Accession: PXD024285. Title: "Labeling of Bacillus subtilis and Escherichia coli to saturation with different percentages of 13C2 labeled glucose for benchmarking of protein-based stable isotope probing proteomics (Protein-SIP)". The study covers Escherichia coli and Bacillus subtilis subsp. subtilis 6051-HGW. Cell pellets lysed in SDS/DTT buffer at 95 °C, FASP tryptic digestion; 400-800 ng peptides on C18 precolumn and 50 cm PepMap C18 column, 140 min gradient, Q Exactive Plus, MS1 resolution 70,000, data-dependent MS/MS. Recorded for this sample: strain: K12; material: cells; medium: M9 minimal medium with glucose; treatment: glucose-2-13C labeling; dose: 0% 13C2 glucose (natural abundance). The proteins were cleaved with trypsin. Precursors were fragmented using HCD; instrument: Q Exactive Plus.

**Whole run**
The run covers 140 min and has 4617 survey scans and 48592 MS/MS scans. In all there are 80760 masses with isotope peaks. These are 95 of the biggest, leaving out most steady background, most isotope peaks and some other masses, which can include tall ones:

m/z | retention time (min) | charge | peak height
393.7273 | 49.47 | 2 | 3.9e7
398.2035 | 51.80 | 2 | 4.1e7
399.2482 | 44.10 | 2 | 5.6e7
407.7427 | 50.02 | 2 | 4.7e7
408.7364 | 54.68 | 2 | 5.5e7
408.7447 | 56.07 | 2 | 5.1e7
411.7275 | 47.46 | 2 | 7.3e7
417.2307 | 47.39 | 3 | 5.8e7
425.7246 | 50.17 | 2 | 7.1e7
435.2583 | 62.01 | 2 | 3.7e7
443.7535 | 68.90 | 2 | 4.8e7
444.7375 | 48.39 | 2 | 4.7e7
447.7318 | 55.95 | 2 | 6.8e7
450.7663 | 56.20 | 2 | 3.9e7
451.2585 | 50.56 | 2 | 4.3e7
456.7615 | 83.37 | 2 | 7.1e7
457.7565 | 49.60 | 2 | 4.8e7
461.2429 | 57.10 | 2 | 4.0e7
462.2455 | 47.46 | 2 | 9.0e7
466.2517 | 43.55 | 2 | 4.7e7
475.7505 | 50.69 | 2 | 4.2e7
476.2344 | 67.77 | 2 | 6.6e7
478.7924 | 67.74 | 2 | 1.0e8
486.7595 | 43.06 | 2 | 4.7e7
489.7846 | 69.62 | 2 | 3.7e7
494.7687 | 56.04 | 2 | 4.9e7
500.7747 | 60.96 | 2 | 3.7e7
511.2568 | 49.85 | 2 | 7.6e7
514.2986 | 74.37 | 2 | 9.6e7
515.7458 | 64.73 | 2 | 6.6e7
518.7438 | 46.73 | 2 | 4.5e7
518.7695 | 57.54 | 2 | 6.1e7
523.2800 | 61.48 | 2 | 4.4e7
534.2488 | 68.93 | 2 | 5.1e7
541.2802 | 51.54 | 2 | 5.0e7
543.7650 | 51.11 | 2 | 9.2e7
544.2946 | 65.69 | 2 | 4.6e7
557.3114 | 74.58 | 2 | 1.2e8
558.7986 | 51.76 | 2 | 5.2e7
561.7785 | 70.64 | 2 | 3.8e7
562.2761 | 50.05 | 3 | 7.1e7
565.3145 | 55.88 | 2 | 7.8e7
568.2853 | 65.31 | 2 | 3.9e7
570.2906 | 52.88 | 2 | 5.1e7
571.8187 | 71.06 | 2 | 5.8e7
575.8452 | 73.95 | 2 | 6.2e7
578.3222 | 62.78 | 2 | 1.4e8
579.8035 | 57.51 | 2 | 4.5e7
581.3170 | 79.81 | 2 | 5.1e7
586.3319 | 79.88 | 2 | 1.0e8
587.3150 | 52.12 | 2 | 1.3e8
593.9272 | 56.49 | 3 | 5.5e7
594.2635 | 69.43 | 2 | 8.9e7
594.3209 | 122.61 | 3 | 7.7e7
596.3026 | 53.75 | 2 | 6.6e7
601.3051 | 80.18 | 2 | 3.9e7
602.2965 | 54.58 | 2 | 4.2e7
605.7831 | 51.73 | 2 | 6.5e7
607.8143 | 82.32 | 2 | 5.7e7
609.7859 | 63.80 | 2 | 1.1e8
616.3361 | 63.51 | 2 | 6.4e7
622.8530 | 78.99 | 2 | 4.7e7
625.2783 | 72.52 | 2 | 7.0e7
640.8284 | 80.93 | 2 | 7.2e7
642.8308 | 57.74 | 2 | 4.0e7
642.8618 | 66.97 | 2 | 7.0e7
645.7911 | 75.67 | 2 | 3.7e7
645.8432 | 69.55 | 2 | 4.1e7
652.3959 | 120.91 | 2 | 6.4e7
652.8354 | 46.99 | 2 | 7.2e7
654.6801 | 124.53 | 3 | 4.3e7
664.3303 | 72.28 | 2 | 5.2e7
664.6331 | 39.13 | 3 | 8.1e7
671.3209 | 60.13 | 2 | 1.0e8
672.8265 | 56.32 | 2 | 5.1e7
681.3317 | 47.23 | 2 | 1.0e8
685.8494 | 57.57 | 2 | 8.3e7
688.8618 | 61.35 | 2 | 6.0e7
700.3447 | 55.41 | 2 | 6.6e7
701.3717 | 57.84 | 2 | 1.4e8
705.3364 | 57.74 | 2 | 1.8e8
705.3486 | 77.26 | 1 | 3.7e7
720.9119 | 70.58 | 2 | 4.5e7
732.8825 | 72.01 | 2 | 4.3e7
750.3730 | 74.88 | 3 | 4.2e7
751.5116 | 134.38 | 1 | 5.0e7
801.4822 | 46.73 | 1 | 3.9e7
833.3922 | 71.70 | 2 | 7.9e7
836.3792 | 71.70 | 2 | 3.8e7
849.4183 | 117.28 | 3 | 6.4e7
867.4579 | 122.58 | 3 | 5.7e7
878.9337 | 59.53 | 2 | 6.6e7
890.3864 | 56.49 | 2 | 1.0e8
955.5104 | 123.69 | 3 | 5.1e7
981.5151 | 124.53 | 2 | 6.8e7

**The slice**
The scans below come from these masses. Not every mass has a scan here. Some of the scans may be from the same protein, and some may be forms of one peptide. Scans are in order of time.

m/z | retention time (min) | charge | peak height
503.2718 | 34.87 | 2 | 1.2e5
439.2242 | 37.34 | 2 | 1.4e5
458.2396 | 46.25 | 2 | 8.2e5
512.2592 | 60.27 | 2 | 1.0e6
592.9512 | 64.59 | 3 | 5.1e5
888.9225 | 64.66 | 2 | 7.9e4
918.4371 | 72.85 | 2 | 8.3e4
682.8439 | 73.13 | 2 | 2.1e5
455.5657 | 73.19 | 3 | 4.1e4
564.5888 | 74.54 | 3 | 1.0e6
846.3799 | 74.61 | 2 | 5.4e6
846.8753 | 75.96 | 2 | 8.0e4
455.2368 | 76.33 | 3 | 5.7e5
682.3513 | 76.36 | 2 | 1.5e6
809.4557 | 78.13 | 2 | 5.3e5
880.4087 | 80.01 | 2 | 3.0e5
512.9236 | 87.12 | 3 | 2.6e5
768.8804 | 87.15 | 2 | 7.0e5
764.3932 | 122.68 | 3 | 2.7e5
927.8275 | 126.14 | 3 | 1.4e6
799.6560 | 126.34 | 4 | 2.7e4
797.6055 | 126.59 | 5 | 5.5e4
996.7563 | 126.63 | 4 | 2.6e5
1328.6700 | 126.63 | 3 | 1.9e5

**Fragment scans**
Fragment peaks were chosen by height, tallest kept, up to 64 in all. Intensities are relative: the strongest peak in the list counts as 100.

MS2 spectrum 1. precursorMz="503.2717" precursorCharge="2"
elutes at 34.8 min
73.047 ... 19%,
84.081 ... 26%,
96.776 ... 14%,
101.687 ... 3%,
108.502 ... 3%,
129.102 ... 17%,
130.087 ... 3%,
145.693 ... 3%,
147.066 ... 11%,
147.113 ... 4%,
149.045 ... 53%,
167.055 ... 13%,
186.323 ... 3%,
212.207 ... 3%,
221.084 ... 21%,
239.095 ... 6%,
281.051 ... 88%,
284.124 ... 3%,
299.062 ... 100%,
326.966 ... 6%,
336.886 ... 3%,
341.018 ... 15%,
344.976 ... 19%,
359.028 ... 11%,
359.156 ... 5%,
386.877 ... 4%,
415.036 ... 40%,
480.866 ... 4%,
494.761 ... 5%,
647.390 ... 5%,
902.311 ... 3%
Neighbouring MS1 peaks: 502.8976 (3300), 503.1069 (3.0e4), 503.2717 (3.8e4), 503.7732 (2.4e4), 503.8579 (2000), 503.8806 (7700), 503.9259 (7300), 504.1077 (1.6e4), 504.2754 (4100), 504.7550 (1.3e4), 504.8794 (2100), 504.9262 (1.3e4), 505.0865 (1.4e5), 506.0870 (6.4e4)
Ranking:
- KDDPQFKK | good, 85%
- other | speculative, 15%
Peak annotations: immonium K-NH3 = 84.081, y1-H2O = 129.102, y5 = 647.390, precursor-NH3^2 = 494.761, b3 = 359.156, y1 = 147.113, y1-NH3 = 130.087, b5-NH3^2 = 284.124

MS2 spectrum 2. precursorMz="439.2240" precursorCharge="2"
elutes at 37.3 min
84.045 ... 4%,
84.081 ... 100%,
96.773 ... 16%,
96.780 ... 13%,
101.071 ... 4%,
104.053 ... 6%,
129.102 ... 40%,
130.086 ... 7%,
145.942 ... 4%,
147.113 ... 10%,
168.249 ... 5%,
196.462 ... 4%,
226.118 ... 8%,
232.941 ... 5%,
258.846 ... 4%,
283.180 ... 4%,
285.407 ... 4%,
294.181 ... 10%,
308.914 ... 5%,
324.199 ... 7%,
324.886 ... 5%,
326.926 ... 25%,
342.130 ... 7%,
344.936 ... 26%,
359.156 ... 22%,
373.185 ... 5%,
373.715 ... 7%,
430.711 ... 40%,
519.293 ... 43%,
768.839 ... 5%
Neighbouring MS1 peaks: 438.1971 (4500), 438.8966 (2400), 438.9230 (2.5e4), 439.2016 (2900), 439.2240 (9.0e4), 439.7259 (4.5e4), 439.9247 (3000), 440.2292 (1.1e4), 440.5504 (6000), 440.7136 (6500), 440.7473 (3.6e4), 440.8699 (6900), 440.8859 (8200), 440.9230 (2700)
Compared with scan 1, the neutral mass is about 128.10 Da lighter. The peaks in common include that scan's b3 and y1. Shifted by that mass: that scan's y5 to 519.293 (y4 here).
Ranking:
- KDDPQFK | good, 95%
Peak annotations: immonium K-NH3 = 84.081, y4 = 519.293, y1-H2O = 129.102, precursor-NH3^2 = 430.711, b3 = 359.156, y2 = 294.181, y1 = 147.113, b2-H2O = 226.118, y1-NH3 = 130.086, b3-NH3 = 342.130, internal PQF = 373.185, immonium Q-NH3 = 84.045, immonium Q = 101.071

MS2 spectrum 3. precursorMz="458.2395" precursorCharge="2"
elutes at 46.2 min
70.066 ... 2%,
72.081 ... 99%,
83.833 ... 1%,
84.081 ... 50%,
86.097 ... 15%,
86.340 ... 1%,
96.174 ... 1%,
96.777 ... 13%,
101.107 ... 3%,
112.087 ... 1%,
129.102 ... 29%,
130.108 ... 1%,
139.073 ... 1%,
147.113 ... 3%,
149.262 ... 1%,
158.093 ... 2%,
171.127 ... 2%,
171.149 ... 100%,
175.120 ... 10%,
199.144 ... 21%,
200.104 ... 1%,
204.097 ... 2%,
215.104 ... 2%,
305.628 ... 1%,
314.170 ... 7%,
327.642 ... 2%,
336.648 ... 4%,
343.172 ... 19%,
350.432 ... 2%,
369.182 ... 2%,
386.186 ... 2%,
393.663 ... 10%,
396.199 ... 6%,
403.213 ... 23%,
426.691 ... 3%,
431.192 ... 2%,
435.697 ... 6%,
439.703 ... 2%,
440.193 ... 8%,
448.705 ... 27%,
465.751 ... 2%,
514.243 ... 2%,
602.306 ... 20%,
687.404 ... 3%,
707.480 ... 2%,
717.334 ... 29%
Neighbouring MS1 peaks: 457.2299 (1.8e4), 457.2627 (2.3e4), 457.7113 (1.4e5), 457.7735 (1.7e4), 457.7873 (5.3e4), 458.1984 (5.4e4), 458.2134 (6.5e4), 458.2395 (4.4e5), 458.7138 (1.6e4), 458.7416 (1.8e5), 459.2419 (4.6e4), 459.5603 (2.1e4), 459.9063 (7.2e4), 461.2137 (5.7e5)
Ranking:
- VVDAQPMR | good, 95%
Peak annotations: a2 = 171.149, immonium V = 72.081, y6 = 717.334, y3 = 403.213, b2 = 199.144, y5 = 602.306, y1 = 175.120, b3 = 314.170, y1-NH3 = 158.093, y3-NH3 = 386.186, immonium P = 70.066, y4-NH3 = 514.243, internal VD = 215.104, internal AQ = 200.104, immonium R-NH3 = 112.087

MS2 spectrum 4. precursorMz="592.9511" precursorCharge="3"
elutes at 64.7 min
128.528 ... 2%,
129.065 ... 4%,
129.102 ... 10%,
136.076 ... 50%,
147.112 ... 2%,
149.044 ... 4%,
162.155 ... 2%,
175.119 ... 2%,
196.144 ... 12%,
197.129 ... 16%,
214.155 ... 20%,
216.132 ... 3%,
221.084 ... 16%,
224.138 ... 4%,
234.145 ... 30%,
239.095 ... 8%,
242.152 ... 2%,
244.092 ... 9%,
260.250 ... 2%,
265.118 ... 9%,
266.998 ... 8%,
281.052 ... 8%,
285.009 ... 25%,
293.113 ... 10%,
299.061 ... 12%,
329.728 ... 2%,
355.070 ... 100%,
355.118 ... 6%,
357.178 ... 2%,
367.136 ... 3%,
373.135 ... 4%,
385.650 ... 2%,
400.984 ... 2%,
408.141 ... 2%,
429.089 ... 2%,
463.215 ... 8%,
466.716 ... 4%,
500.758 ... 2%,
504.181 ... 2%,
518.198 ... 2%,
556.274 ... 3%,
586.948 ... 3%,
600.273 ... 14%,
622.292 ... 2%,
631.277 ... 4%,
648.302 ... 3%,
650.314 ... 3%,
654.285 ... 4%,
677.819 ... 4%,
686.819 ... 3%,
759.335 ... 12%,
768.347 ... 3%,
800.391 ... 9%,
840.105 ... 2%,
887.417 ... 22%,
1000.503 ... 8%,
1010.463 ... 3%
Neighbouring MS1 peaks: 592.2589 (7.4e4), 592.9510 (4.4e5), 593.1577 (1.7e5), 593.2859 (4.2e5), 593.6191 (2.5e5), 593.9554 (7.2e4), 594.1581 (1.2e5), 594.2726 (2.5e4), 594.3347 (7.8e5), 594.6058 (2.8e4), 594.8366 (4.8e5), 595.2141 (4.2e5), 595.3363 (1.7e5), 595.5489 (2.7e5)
Ranking:
- QIYEDQLSSLHNDSK | firm, 99%
Peak annotations: immonium Y = 136.076, y2 = 234.145, y8 = 887.417, a2 = 214.155, y5 = 600.273, b6-H2O = 759.335, internal YE = 293.113, y1-H2O = 129.102, internal DQ = 244.092, internal YE-CO = 265.118, y7 = 800.391, y9 = 1000.503, y4 = 463.215, b5-H2O = 631.277, b2-H2O = 224.138, y12-H2O^2 = 677.819, internal EDQ = 373.135, y12^2 = 686.819, y10-NH3^2 = 556.274, y13^2 = 768.347, precursor-H2O^3 = 586.948, y2-H2O = 216.132, internal HND = 367.136, y1 = 147.112, internal YED = 408.141, y11^2 = 622.292, y9^2 = 500.758, b2 = 242.152, y6^2 = 357.178

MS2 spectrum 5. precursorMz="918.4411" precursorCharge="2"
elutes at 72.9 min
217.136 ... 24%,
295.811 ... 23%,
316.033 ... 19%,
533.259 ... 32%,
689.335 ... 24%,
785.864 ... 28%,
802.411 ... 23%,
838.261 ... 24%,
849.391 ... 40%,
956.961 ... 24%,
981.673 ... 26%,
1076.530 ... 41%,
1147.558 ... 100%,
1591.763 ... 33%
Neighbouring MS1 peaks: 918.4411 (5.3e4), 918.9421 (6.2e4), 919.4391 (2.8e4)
Ranking:
- LMDDTIAQVQTSGEAEK | good, 90%
Peak annotations: y11 = 1147.558, y10 = 1076.530, y8 = 849.391, y15 = 1591.763, y5 = 533.259, a2 = 217.136

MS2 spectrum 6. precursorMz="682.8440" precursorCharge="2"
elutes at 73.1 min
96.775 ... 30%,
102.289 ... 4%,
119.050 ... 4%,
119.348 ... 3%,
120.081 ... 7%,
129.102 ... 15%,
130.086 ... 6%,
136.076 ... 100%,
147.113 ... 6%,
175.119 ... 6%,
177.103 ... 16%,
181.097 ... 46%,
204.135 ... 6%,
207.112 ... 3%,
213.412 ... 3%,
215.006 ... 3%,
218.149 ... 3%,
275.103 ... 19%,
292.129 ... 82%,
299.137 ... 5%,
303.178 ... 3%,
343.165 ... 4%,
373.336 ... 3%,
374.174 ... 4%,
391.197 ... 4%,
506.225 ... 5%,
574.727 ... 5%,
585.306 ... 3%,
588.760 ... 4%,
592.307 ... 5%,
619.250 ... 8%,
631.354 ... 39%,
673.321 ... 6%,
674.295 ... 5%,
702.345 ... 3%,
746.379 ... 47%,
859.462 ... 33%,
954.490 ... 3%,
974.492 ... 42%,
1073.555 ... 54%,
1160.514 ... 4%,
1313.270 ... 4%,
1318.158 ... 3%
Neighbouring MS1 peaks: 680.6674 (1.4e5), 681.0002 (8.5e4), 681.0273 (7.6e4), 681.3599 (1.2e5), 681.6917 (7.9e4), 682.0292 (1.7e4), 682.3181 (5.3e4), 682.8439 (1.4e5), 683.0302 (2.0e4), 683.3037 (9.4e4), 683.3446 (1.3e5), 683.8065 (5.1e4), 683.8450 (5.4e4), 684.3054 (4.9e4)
Ranking:
- YQVDIN[+0.9840]NLTQR | firm, 98%
Peak annotations: immonium Y = 136.076, b2 = 292.129, y9 = 1073.555, y6 = 746.379, y8 = 974.492, y5 = 631.354, y7 = 859.462, b2-NH3 = 275.103, y1 = 175.119, y10-H2O^2 = 592.307, b4 = 506.225, b3-NH3 = 374.174, b3 = 391.197, y2 = 303.178

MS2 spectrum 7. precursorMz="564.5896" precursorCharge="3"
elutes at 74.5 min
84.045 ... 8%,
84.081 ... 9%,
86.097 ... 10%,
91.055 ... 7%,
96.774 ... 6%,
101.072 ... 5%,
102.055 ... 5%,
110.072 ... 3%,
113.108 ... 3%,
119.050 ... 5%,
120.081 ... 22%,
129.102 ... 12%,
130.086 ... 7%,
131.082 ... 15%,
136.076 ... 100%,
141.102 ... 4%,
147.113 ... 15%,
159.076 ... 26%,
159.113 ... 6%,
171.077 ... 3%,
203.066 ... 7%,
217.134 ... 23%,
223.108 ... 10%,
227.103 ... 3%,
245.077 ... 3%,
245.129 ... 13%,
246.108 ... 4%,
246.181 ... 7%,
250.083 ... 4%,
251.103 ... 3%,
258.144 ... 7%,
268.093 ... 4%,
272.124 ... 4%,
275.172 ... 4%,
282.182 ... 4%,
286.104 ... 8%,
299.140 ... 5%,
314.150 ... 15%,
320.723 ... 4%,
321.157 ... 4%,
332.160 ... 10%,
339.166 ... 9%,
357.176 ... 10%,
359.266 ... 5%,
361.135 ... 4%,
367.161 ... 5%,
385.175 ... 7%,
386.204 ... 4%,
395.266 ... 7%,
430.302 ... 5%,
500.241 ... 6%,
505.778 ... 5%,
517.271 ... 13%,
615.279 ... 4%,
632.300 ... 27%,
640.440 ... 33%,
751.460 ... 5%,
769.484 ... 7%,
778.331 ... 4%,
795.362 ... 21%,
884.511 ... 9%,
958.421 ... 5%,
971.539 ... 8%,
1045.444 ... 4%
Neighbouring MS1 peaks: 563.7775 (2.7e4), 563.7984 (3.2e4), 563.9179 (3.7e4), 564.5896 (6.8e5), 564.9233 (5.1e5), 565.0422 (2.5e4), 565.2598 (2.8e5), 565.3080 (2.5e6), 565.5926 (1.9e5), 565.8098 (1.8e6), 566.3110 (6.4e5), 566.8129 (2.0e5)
Ranking:
- ESSVPFSYYDNQQK | firm, 99%
Peak annotations: immonium Y = 136.076, y5 = 632.300, internal PF-CO = 217.134, immonium F = 120.081, y6 = 795.362, internal PFS-H2O = 314.150, y1 = 147.113, y4 = 517.271, internal PF = 245.129, y1-H2O = 129.102, internal SY-CO = 223.108, internal PFS = 332.160, immonium K-NH3 = 84.081, b3-H2O = 286.104, immonium E-H2O = 84.045, b4-H2O = 385.175, y1-NH3 = 130.086, y2-NH3 = 258.144, b5 = 500.241, y7 = 958.421, a1 = 102.055, immonium Q = 101.072, y3-NH3 = 386.204, y8 = 1045.444, y6-NH3 = 778.331, y5-NH3 = 615.279, y2 = 275.172, internal SY = 251.103
Looks chimeric with: TGSDEPLALVK/2 at m/z 565.31, with b2 = 159.076, b3 = 246.108, y2 = 246.181, y3 = 359.266, b4 = 361.135, y4 = 430.302, y6 = 640.440, y7 = 769.484, y8 = 884.511, y9 = 971.539

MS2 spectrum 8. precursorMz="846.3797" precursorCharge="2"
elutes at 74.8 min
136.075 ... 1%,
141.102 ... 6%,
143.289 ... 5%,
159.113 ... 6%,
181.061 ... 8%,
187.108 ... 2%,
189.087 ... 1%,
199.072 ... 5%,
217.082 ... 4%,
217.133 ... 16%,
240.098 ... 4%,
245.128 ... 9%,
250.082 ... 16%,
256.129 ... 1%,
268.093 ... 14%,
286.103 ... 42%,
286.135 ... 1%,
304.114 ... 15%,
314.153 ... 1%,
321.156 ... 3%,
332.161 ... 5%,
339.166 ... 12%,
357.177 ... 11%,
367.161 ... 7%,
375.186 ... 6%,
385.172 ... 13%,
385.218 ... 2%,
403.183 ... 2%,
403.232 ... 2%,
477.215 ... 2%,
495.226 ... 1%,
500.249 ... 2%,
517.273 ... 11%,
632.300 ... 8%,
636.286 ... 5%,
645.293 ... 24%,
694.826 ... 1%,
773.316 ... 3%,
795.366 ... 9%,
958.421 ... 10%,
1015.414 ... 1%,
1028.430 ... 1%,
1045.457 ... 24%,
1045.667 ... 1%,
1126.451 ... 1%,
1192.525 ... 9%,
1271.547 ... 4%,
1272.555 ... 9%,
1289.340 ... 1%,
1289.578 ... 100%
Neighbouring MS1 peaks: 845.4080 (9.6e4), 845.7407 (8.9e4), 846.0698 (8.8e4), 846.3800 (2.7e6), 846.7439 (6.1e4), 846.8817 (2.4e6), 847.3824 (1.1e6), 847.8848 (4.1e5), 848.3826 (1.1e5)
The same neutral mass as scan 7, at another charge and at about the same time. The peaks in common include scan 7's y4, y5, y6, y7 and y8.
Ranking:
- ESSVPFSYYDNQQK | firm, 99%
Peak annotations: y10 = 1289.578, b3-H2O = 286.103, y8 = 1045.457, y10^2 = 645.293, internal PF-CO = 217.133, b3 = 304.114, b4-H2O = 385.172, y4 = 517.273, y7 = 958.421, y6 = 795.366, internal PF = 245.128, y10-NH3 = 1272.555, y9 = 1192.525, y5 = 632.300, a4 = 375.186, internal SV-CO = 159.113, internal PFS = 332.161, b2-H2O = 199.072, y10-H2O^2 = 636.286, b2 = 217.082, internal PFSYYD = 773.316, y4-NH3 = 500.249, internal SV = 187.108, b4 = 403.183, y3 = 403.232, y3-H2O = 385.218, y11^2 = 694.826, a2 = 189.087, internal PFSY = 495.226, immonium Y = 136.075, y8-NH3 = 1028.430

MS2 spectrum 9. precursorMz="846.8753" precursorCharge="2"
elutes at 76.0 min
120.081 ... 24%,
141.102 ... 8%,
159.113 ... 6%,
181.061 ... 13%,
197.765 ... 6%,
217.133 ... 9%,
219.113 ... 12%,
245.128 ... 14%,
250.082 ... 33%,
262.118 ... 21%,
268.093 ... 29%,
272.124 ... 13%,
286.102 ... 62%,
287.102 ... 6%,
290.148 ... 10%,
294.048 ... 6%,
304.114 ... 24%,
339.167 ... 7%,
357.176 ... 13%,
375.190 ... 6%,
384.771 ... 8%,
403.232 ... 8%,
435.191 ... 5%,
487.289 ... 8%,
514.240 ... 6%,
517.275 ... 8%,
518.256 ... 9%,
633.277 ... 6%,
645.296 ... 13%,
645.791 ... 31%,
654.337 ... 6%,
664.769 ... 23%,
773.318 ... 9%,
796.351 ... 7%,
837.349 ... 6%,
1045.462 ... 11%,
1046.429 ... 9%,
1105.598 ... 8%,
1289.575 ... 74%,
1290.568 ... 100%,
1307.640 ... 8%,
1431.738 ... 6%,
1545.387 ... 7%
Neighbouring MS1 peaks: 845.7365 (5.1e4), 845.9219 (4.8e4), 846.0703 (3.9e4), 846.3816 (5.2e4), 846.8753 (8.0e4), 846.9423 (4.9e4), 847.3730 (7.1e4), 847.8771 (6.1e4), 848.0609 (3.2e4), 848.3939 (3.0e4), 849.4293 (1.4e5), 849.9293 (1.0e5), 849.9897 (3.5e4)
Relative to scan 7, the neutral mass is about 0.99 Da heavier. Shifted by that mass: scan 7's y4 to 518.256, y5 to 633.277, y6 to 796.351, y8 to 1046.429.
Ranking:
- ESSVPFSYYDN[+0.9840]QQK | good, 95%
Peak annotations: y10 = 1290.568, b3-H2O = 286.102, y10^2 = 645.791, b3 = 304.114, immonium F = 120.081, internal PF = 245.128, y8 = 1046.429, y4 = 518.256, internal PFSYYD = 773.318, internal PF-CO = 217.133, y3 = 403.232, y6 = 796.351, y5 = 633.277

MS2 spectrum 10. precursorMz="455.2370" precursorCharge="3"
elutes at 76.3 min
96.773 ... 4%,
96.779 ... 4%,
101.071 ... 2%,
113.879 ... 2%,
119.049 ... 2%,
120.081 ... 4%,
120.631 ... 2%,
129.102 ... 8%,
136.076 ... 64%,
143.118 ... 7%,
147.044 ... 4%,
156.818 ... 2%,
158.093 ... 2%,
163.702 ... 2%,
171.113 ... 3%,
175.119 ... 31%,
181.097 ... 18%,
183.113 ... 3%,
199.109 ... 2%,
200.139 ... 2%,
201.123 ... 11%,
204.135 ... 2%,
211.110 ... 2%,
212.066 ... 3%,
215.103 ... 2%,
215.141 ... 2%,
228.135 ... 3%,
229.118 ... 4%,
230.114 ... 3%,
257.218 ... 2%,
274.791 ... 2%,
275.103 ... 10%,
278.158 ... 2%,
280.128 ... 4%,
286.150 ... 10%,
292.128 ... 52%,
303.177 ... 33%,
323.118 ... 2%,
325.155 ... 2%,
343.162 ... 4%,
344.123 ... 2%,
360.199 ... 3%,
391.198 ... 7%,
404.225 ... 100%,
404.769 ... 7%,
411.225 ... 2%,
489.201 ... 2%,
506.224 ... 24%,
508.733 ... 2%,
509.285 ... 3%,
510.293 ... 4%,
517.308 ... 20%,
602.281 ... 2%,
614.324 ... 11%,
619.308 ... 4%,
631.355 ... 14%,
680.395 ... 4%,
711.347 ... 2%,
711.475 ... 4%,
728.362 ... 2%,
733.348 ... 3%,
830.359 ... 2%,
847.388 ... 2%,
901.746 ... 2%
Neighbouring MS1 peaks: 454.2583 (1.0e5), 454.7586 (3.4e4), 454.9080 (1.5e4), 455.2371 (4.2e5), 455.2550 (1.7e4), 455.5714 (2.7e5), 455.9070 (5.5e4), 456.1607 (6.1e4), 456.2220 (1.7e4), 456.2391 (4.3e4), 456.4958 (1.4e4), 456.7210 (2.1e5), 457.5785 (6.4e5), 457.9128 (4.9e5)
Relative to scan 6, the neutral mass is about 0.98 Da lighter. Shared peaks include scan 6's b2, b3, b4, y1, y2 and y5.
Ranking:
- YQVDINNLTQR | firm, 99%
Peak annotations: y3 = 404.225, immonium Y = 136.076, b2 = 292.128, y2 = 303.177, y1 = 175.119, b4 = 506.224, y4 = 517.308, y5 = 631.355, internal DI-CO = 201.123, y5-NH3 = 614.324, b2-NH3 = 275.103, y2-NH3 = 286.150, b3 = 391.198, internal QVD = 343.162, internal DI = 229.118, b5 = 619.308, b6 = 733.348, internal QV = 228.135, internal TQ = 230.114, y6-NH3 = 728.362, internal QV-CO = 200.139, b7 = 847.388, b5-NH3 = 602.281, immonium Q = 101.071, internal VD = 215.103, b4-NH3 = 489.201, internal LT = 215.141, y1-NH3 = 158.093

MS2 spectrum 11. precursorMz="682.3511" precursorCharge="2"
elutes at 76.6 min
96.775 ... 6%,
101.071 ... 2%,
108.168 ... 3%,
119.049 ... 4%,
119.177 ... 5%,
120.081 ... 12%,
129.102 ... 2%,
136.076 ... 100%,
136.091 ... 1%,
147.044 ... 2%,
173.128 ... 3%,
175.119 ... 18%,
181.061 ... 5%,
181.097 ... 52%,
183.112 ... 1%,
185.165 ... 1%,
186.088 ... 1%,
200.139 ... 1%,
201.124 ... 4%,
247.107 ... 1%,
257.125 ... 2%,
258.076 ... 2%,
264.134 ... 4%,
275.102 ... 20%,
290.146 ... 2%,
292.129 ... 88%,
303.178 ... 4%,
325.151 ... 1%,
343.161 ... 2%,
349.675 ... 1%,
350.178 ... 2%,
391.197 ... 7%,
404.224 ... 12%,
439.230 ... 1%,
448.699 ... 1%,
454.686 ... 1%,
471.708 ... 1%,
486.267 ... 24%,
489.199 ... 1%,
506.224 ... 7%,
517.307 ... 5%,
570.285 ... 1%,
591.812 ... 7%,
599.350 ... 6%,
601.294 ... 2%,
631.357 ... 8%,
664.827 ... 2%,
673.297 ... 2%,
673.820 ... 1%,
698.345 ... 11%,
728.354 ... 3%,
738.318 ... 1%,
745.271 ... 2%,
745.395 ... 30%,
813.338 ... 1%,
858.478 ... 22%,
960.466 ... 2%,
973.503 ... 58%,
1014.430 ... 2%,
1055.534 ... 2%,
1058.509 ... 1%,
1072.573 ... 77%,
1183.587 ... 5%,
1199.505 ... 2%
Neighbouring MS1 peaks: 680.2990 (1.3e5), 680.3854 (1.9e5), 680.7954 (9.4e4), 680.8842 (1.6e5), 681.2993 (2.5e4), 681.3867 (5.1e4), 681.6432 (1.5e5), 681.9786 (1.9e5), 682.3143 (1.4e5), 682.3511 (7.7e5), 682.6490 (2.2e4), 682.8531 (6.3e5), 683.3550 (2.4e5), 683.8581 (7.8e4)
Same neutral mass as scan 10, at another charge and at about the same time. Recurring here: scan 10's b2, b3, b4, y1, y2, y3, y4 and y5.
Ranking:
- YQVDINNLTQR | firm, 99%
Peak annotations: immonium Y = 136.076, b2 = 292.129, y9 = 1072.573, y8 = 973.503, y6 = 745.395, y7 = 858.478, b2-NH3 = 275.102, y1 = 175.119, y3 = 404.224, y5 = 631.357, b3 = 391.197, b4 = 506.224, y10-H2O^2 = 591.812, y4 = 517.307, y2 = 303.178, a2 = 264.134, b5-H2O = 601.294, internal QVD = 343.161, immonium Q = 101.071, b4-NH3 = 489.199

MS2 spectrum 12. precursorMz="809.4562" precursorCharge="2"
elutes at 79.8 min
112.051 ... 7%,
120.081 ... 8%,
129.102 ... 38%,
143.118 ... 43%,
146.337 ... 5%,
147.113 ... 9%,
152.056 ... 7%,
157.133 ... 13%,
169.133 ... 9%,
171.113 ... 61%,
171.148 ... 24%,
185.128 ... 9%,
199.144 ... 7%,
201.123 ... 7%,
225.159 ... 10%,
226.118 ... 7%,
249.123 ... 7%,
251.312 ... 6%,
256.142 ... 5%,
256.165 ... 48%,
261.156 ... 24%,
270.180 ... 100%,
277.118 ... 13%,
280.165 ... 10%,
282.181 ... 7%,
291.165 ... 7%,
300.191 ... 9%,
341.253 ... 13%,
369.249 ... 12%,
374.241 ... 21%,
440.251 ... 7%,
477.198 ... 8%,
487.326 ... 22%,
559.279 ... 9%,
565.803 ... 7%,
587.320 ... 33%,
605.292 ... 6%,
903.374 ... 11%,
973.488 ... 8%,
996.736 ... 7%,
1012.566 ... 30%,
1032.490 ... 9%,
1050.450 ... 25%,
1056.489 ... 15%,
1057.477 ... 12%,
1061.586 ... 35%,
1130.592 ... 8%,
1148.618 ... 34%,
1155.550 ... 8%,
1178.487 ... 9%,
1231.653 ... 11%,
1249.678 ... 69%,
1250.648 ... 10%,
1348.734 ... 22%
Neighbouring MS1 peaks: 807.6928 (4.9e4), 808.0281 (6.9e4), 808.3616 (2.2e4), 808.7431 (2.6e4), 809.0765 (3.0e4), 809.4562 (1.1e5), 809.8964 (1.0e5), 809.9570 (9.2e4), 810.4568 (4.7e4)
Ranking:
- AVVVTSGTTSEVLLNK | firm, 99%
Peak annotations: b3 = 270.180, y12 = 1249.678, b2 = 171.113, a2 = 143.118, y1-H2O = 129.102, y10 = 1061.586, y11 = 1148.618, y2 = 261.156, internal VV-CO = 171.148, y4 = 487.326, y13 = 1348.734, y3 = 374.241, a4 = 341.253, b4 = 369.249, y12-H2O = 1231.653, internal VVT = 300.191, y1 = 147.113, internal VV = 199.144, internal VT = 201.123, y11-H2O^2 = 565.803, internal VVT-H2O = 282.181

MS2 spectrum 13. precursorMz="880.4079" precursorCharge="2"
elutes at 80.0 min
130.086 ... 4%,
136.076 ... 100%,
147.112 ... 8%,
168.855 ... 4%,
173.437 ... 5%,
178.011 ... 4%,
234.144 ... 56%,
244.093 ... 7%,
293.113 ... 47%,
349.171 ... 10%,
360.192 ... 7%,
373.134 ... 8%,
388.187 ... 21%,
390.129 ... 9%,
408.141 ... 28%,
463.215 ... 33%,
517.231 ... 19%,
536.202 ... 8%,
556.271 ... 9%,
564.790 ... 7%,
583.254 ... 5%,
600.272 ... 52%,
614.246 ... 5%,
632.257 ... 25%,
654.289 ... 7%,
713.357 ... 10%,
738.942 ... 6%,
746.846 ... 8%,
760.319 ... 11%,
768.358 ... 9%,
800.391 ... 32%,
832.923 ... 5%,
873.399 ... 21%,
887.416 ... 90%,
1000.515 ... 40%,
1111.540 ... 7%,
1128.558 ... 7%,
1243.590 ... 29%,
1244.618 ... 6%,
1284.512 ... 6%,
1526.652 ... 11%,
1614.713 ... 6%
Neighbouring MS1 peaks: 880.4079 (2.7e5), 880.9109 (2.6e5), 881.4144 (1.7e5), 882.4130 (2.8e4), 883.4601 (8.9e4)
Relative to scan 4, this peptide measures about 17.03 Da lighter. Recurring here: scan 4's y1, y2, y4, y5, y7, y8, y9 and y13^2.
Ranking:
- [-17.0265]-QIYEDQLSSLHNDSK | firm, 99%
Peak annotations: immonium Y = 136.076, y8 = 887.416, y2 = 234.144, y5 = 600.272, internal YE = 293.113, y9 = 1000.515, y4 = 463.215, y7 = 800.391, y11 = 1243.590, internal YED = 408.141, b5 = 632.257, b7 = 873.399, b3 = 388.187, b4 = 517.231, b6 = 760.319, y3 = 349.171, y6 = 713.357, y13^2 = 768.358, internal YED-H2O = 390.129, y10-NH3^2 = 556.271, y1 = 147.112, internal EDQ = 373.134, internal YEDQ = 536.202, y10-NH3 = 1111.540, internal DQ = 244.093, y10 = 1128.558, a3 = 360.192, y10^2 = 564.790, b5-H2O = 614.246, y5-NH3 = 583.254, y1-NH3 = 130.086

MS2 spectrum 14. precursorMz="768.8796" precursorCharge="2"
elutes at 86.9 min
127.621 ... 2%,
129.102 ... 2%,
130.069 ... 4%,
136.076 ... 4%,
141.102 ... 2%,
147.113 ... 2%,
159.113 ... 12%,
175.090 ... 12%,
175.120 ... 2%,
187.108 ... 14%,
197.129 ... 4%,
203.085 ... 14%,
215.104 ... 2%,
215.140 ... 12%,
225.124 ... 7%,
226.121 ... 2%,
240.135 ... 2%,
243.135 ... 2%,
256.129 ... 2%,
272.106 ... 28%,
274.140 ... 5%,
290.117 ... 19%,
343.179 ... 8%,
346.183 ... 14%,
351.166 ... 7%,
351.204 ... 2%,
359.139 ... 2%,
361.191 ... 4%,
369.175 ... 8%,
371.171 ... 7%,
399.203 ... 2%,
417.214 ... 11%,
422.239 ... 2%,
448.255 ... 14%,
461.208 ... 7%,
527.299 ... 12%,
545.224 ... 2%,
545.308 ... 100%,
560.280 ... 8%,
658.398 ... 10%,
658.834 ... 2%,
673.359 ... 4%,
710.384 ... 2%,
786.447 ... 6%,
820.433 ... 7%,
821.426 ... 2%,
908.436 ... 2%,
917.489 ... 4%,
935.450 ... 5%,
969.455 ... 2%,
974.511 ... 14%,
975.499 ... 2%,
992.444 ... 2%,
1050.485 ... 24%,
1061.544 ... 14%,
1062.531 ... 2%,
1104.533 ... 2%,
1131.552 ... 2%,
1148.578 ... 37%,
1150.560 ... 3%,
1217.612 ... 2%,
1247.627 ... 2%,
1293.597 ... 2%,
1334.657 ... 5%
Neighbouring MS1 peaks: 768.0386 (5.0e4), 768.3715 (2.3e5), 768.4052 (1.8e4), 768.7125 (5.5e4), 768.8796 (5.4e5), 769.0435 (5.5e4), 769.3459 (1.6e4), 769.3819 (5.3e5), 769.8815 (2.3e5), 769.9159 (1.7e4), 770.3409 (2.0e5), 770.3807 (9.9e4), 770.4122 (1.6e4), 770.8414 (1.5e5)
Ranking:
- MASVSSGMQLPPGFK | firm, 99%
Peak annotations: y5 = 545.308, y11 = 1148.578, b3-H2O = 272.106, b3 = 290.117, y10 = 1061.544, y4 = 448.255, b2 = 203.085, y9 = 974.511, internal SV = 187.108, a2 = 175.090, internal SV-CO = 159.113, y6 = 658.398, b4-H2O = 371.171, y7 = 786.447, internal SVS = 274.140, y8 = 917.489, y1-H2O = 129.102, y3 = 351.204, internal PPGF = 399.203, internal SVS-H2O = 256.129, b10 = 992.444, y1 = 147.113, y11-NH3 = 1131.552, y12 = 1247.627, y13-H2O^2 = 658.834

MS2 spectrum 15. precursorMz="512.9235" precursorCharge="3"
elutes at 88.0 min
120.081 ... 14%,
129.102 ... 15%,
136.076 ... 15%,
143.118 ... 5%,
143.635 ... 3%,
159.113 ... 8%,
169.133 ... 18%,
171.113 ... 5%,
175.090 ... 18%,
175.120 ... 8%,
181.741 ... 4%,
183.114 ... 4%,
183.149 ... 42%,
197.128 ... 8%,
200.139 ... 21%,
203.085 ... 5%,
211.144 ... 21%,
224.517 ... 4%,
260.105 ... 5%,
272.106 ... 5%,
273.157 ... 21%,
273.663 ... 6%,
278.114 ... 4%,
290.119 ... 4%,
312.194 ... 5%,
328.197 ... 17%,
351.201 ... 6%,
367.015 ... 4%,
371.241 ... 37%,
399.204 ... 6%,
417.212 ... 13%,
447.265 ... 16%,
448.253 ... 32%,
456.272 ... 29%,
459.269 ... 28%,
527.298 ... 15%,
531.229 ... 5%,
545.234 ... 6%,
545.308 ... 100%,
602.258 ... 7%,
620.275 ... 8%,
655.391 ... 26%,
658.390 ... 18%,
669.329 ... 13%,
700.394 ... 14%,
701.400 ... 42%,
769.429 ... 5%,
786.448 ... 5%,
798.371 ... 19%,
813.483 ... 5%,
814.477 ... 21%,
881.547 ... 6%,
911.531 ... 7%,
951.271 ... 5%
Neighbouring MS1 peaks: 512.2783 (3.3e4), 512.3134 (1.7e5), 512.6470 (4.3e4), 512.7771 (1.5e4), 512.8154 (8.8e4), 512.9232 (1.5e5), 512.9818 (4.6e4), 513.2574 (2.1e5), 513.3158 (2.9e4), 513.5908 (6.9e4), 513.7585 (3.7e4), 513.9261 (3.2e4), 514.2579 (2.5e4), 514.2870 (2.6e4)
The same neutral mass as scan 14, in a different charge state. Shared peaks include that scan's b2, b3, y3, y4, y5, y6 and y7.
Ranking:
- MASVSSGMQLPPGFK | firm, 99%
Peak annotations: y5 = 545.308, y4 = 448.253, y5^2 = 273.157, y6 = 658.390, a2 = 175.090, y1-H2O = 129.102, immonium F = 120.081, b7 = 620.275, b7-H2O = 602.258, internal PPGF = 399.204, b6-H2O = 545.234, y3 = 351.201, b3-H2O = 272.106, y7 = 786.448, b2 = 203.085, y7-NH3 = 769.429, b3 = 290.119

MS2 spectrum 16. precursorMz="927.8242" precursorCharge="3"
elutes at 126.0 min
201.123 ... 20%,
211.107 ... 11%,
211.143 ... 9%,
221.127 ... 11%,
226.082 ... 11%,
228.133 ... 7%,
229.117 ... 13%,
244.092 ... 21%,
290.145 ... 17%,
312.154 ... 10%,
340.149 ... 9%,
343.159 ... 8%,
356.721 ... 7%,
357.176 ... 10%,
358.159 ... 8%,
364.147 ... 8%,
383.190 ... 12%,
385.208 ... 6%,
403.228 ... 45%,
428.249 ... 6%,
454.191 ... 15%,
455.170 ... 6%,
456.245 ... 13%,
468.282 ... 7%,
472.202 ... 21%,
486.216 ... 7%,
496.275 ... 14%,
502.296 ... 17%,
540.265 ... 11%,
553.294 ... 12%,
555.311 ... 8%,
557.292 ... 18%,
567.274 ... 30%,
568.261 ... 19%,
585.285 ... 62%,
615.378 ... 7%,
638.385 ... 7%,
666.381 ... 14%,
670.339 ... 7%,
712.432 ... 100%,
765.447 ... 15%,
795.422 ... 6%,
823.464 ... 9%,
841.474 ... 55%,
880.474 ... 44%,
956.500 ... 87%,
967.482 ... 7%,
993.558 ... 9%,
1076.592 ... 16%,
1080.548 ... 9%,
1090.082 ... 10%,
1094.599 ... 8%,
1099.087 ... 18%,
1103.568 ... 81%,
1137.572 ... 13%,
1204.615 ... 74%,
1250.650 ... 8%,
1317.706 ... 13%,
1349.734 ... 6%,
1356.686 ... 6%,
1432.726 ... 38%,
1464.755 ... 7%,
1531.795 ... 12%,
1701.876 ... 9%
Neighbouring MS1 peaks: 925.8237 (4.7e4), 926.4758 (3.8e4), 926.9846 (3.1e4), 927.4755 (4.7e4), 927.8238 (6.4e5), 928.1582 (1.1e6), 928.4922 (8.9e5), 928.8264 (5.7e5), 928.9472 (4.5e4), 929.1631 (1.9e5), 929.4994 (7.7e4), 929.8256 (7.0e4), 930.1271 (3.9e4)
Ranking:
- EVENLPLN[+0.9840]GIGLVDLTFDEPLVLDR | good, 95%
Peak annotations: y6 = 712.432, y8 = 956.500, y9 = 1103.568, y10 = 1204.615, b5 = 585.285, y7 = 841.474, y3 = 403.228, y12 = 1432.726, b5-H2O = 567.274, internal EN = 244.092, b4 = 472.202, a2 = 201.123, b5-NH3 = 568.261, y20^2 = 1099.087, a5 = 557.292, y2 = 290.145, y4 = 502.296, b4-H2O = 454.191, internal PLN[+0.9840]GI = 496.275, b11 = 1137.572, internal VENL = 456.245, b2 = 229.117, y11 = 1317.706, y13 = 1531.795, internal PLN[+0.9840]G = 383.190, internal PLN[+0.9840]GIG = 553.294, internal EN-H2O = 226.082, b2-H2O = 211.107, internal ENL = 357.176, y20-H2O^2 = 1090.082, y7-H2O = 823.464, b10 = 1080.548, b3-H2O = 340.149, internal LP = 211.143, internal TFD = 364.147, b12 = 1250.650, internal VEN = 343.159, b3 = 358.159, internal NL = 228.133, y6^2 = 356.721, y5 = 615.378, b14 = 1464.755, b13 = 1349.734, b7 = 795.422, internal GLVD = 385.208, b4-NH3 = 455.170

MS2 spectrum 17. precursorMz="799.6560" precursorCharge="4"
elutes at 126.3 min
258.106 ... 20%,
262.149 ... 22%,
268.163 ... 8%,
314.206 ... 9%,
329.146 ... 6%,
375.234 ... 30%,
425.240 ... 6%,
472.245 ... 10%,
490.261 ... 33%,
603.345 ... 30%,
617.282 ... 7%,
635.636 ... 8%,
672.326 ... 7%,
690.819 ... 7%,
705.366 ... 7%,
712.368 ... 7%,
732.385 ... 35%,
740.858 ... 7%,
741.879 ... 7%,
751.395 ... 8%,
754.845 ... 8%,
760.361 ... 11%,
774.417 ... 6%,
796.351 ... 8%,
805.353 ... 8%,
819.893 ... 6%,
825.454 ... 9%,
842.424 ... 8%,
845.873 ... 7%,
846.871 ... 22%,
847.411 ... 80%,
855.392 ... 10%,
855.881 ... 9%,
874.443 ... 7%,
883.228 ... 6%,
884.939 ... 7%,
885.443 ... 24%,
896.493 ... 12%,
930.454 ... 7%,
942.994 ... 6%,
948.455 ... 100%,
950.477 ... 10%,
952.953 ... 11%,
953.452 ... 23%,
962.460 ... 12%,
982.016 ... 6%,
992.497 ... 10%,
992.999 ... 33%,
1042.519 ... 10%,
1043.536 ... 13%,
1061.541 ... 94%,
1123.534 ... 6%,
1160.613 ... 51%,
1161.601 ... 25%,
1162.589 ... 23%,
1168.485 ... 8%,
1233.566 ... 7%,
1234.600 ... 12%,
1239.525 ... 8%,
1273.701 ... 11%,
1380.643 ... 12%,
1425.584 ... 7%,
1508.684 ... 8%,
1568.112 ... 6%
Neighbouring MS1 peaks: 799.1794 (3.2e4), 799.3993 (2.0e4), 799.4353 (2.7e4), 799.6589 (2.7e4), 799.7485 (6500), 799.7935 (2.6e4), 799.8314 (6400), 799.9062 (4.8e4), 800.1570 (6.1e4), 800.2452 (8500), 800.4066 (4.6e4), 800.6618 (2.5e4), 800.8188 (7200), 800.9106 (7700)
Ranking:
- IVTFDGDREEAFAGEAITLVLTDEIDISR | firm, 99%
Peak annotations: y8 = 948.455, y9 = 1061.541, y7 = 847.411, y10 = 1160.613, y6 = 732.385, y4 = 490.261, y5 = 603.345, y3 = 375.234, b18-NH3^2 = 953.452, y2 = 262.149, internal AGE = 258.106, y9-H2O = 1043.536, b12 = 1380.643, y11 = 1273.701, b18-H2O^2 = 952.953, y4-H2O = 472.245, b3 = 314.206, b14^2 = 754.845, b14 = 1508.684, b12^2 = 690.819, b11^2 = 617.282, b11 = 1233.566, y8-H2O = 930.454, b16-H2O^2 = 845.873, internal AGEA = 329.146, y18^2 = 982.016

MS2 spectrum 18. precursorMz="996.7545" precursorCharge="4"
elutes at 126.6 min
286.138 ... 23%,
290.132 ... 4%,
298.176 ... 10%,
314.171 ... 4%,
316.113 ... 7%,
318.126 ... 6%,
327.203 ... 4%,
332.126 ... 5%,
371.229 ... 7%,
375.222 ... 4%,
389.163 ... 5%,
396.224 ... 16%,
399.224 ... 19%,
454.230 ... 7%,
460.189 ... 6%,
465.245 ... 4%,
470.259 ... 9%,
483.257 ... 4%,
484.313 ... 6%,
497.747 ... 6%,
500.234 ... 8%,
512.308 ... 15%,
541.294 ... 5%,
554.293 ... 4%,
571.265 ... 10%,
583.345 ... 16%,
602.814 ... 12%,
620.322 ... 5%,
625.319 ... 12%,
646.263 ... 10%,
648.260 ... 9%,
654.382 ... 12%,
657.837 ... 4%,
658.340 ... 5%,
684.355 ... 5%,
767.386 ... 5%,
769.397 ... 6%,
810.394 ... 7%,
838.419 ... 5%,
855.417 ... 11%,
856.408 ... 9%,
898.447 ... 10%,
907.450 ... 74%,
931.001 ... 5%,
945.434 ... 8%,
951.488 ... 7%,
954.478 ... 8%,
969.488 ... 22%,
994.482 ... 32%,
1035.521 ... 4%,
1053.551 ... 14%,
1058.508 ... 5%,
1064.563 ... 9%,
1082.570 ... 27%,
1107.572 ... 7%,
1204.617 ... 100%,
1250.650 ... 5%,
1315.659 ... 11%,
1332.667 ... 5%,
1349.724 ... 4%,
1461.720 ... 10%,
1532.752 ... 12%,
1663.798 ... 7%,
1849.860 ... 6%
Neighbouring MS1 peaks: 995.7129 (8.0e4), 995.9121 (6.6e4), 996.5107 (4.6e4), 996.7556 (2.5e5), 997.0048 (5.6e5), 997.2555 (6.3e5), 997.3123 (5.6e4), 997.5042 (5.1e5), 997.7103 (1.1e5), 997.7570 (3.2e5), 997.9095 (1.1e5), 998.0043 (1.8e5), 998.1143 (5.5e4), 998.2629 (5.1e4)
Ranking:
- GDLLLAADEALPAVQSASVDVVWMAEQPLSPGQSYDIK | firm, 99%
Peak annotations: y11 = 1204.617, y8 = 907.450, y9 = 994.482, b11 = 1082.570, b3 = 286.138, b10 = 969.488, b4 = 399.224, internal PAVQ = 396.224, b6 = 583.345, b5 = 512.308, b7 = 654.382, y14 = 1532.752, y5 = 625.319, y11^2 = 602.814, y12-NH3 = 1315.659, internal PLS = 298.176, b9 = 898.447, y13 = 1461.720, internal PGQSYD = 648.260, b11-H2O = 1064.563, a4 = 371.229, y7 = 810.394, y8^2 = 454.230, y15 = 1663.798, b10-H2O = 951.488, y10 = 1107.572, internal ADE = 316.113, y9^2 = 497.747, a5 = 484.313, y16 = 1849.860, b8 = 769.397, internal WM = 318.126, y12 = 1332.667, internal MAE = 332.126, y12-H2O^2 isotope = 658.340, internal WMA = 389.163, b13 = 1250.650, y10^2 = 554.293, y12-H2O^2 = 657.837, y3 = 375.222, b14 = 1349.724, internal EAL = 314.171, internal WM-CO = 290.132, internal PAVQS = 483.257

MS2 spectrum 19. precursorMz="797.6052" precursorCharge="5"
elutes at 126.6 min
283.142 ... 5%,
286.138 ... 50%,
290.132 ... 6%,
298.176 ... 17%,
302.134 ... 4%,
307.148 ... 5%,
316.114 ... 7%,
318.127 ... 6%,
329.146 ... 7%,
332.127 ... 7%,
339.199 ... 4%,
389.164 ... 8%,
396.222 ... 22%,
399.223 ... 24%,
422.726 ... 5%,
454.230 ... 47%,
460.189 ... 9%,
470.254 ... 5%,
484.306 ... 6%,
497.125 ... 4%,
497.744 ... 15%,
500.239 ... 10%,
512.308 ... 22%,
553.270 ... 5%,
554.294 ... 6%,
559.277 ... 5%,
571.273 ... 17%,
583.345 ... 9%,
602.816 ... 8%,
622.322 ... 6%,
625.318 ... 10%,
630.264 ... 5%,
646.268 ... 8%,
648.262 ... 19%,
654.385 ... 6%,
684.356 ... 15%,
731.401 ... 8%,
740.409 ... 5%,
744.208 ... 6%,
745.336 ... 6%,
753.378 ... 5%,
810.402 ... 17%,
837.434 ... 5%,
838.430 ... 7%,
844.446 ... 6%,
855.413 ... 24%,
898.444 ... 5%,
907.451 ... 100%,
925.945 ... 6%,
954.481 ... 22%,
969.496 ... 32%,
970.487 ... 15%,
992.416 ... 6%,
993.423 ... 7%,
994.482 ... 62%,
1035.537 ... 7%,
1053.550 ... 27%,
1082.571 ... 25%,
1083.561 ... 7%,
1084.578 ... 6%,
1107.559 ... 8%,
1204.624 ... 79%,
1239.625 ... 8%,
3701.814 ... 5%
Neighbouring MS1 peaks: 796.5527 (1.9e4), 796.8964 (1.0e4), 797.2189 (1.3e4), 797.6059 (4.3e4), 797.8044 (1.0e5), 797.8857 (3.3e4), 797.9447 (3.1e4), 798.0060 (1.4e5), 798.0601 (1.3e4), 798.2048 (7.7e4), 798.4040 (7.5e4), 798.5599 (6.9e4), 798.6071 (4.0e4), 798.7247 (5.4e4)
Same neutral mass as scan 18, at another charge and at about the same time. Recurring here: that scan's y8, y8^2, y9, y9^2, y10, y10^2, y11 and y11^2.
Ranking:
- GDLLLAADEALPAVQSASVDVVWMAEQPLSPGQSYDIK | good, 90%
Peak annotations: y8 = 907.451, y11 = 1204.624, y9 = 994.482, b3 = 286.138, y8^2 = 454.230, b10 = 969.496, b11 = 1082.571, b4 = 399.223, internal PAVQ = 396.222, b5 = 512.308, internal PGQSYD = 648.262, internal PLS = 298.176, y7 = 810.402, y9^2 = 497.744, y5 = 625.318, internal MAEQ = 460.189, b6 = 583.345, y11^2 = 602.816, internal WMA = 389.164, y10 = 1107.559, internal ADE = 316.114, internal MAE = 332.127, internal AEQ = 329.146, internal WM-CO = 290.132, internal WM = 318.127, y10^2 = 554.294, b7 = 654.385, b9 = 898.444, y6 = 753.378, internal PGQ = 283.142, internal SVD = 302.134

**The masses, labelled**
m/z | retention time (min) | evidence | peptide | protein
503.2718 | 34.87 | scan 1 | KDDPQFKK | gltI
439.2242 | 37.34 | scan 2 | KDDPQFK | gltI
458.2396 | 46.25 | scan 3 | VVDAQPMR | cysN
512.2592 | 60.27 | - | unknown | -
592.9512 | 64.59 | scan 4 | QIYEDQLSSLHNDSK | cysN
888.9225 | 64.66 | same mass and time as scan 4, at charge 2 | QIYEDQLSSLHNDSK | cysN
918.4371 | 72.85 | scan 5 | LMDDTIAQVQTSGEAEK | gltI
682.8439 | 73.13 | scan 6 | YQVDIN[+0.9840]NLTQR | cysN
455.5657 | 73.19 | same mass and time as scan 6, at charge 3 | YQVDIN[+0.9840]NLTQR | cysN
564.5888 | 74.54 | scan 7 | ESSVPFSYYDNQQK | gltI
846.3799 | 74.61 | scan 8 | ESSVPFSYYDNQQK | gltI
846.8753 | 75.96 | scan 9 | ESSVPFSYYDN[+0.9840]QQK | gltI
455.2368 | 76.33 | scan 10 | YQVDINNLTQR | cysN
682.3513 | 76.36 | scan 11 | YQVDINNLTQR | cysN
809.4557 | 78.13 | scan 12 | AVVVTSGTTSEVLLNK | gltI
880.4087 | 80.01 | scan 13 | [-17.0265]-QIYEDQLSSLHNDSK | cysN
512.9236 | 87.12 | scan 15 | MASVSSGMQLPPGFK | ybaB
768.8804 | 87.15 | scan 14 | MASVSSGMQLPPGFK | ybaB
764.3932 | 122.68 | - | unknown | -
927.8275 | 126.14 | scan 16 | EVENLPLN[+0.9840]GIGLVDLTFDEPLVLDR | cysN
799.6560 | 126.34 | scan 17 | IVTFDGDREEAFAGEAITLVLTDEIDISR | cysN
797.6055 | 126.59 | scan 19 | GDLLLAADEALPAVQSASVDVVWMAEQPLSPGQSYDIK | cysN
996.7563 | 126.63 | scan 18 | GDLLLAADEALPAVQSASVDVVWMAEQPLSPGQSYDIK | cysN
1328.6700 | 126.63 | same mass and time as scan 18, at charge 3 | GDLLLAADEALPAVQSASVDVVWMAEQPLSPGQSYDIK | cysN

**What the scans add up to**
- Scans 1, 2, 5, 7, 8, 9 and 12: 5 peptides of Glutamate/aspartate import solute-binding protein (gltI, P37902). These scans cover residues 48-61, 155-170 and 240-264 of its 302 residues.
- Scans 3, 4, 6, 10, 11, 13, 16, 17, 18 and 19: 6 peptides of Sulfate adenylyltransferase subunit 1 (cysN, Q8X7X7). These scans cover residues 53-67, 240-247, 292-358 and 373-408 of its 475 residues.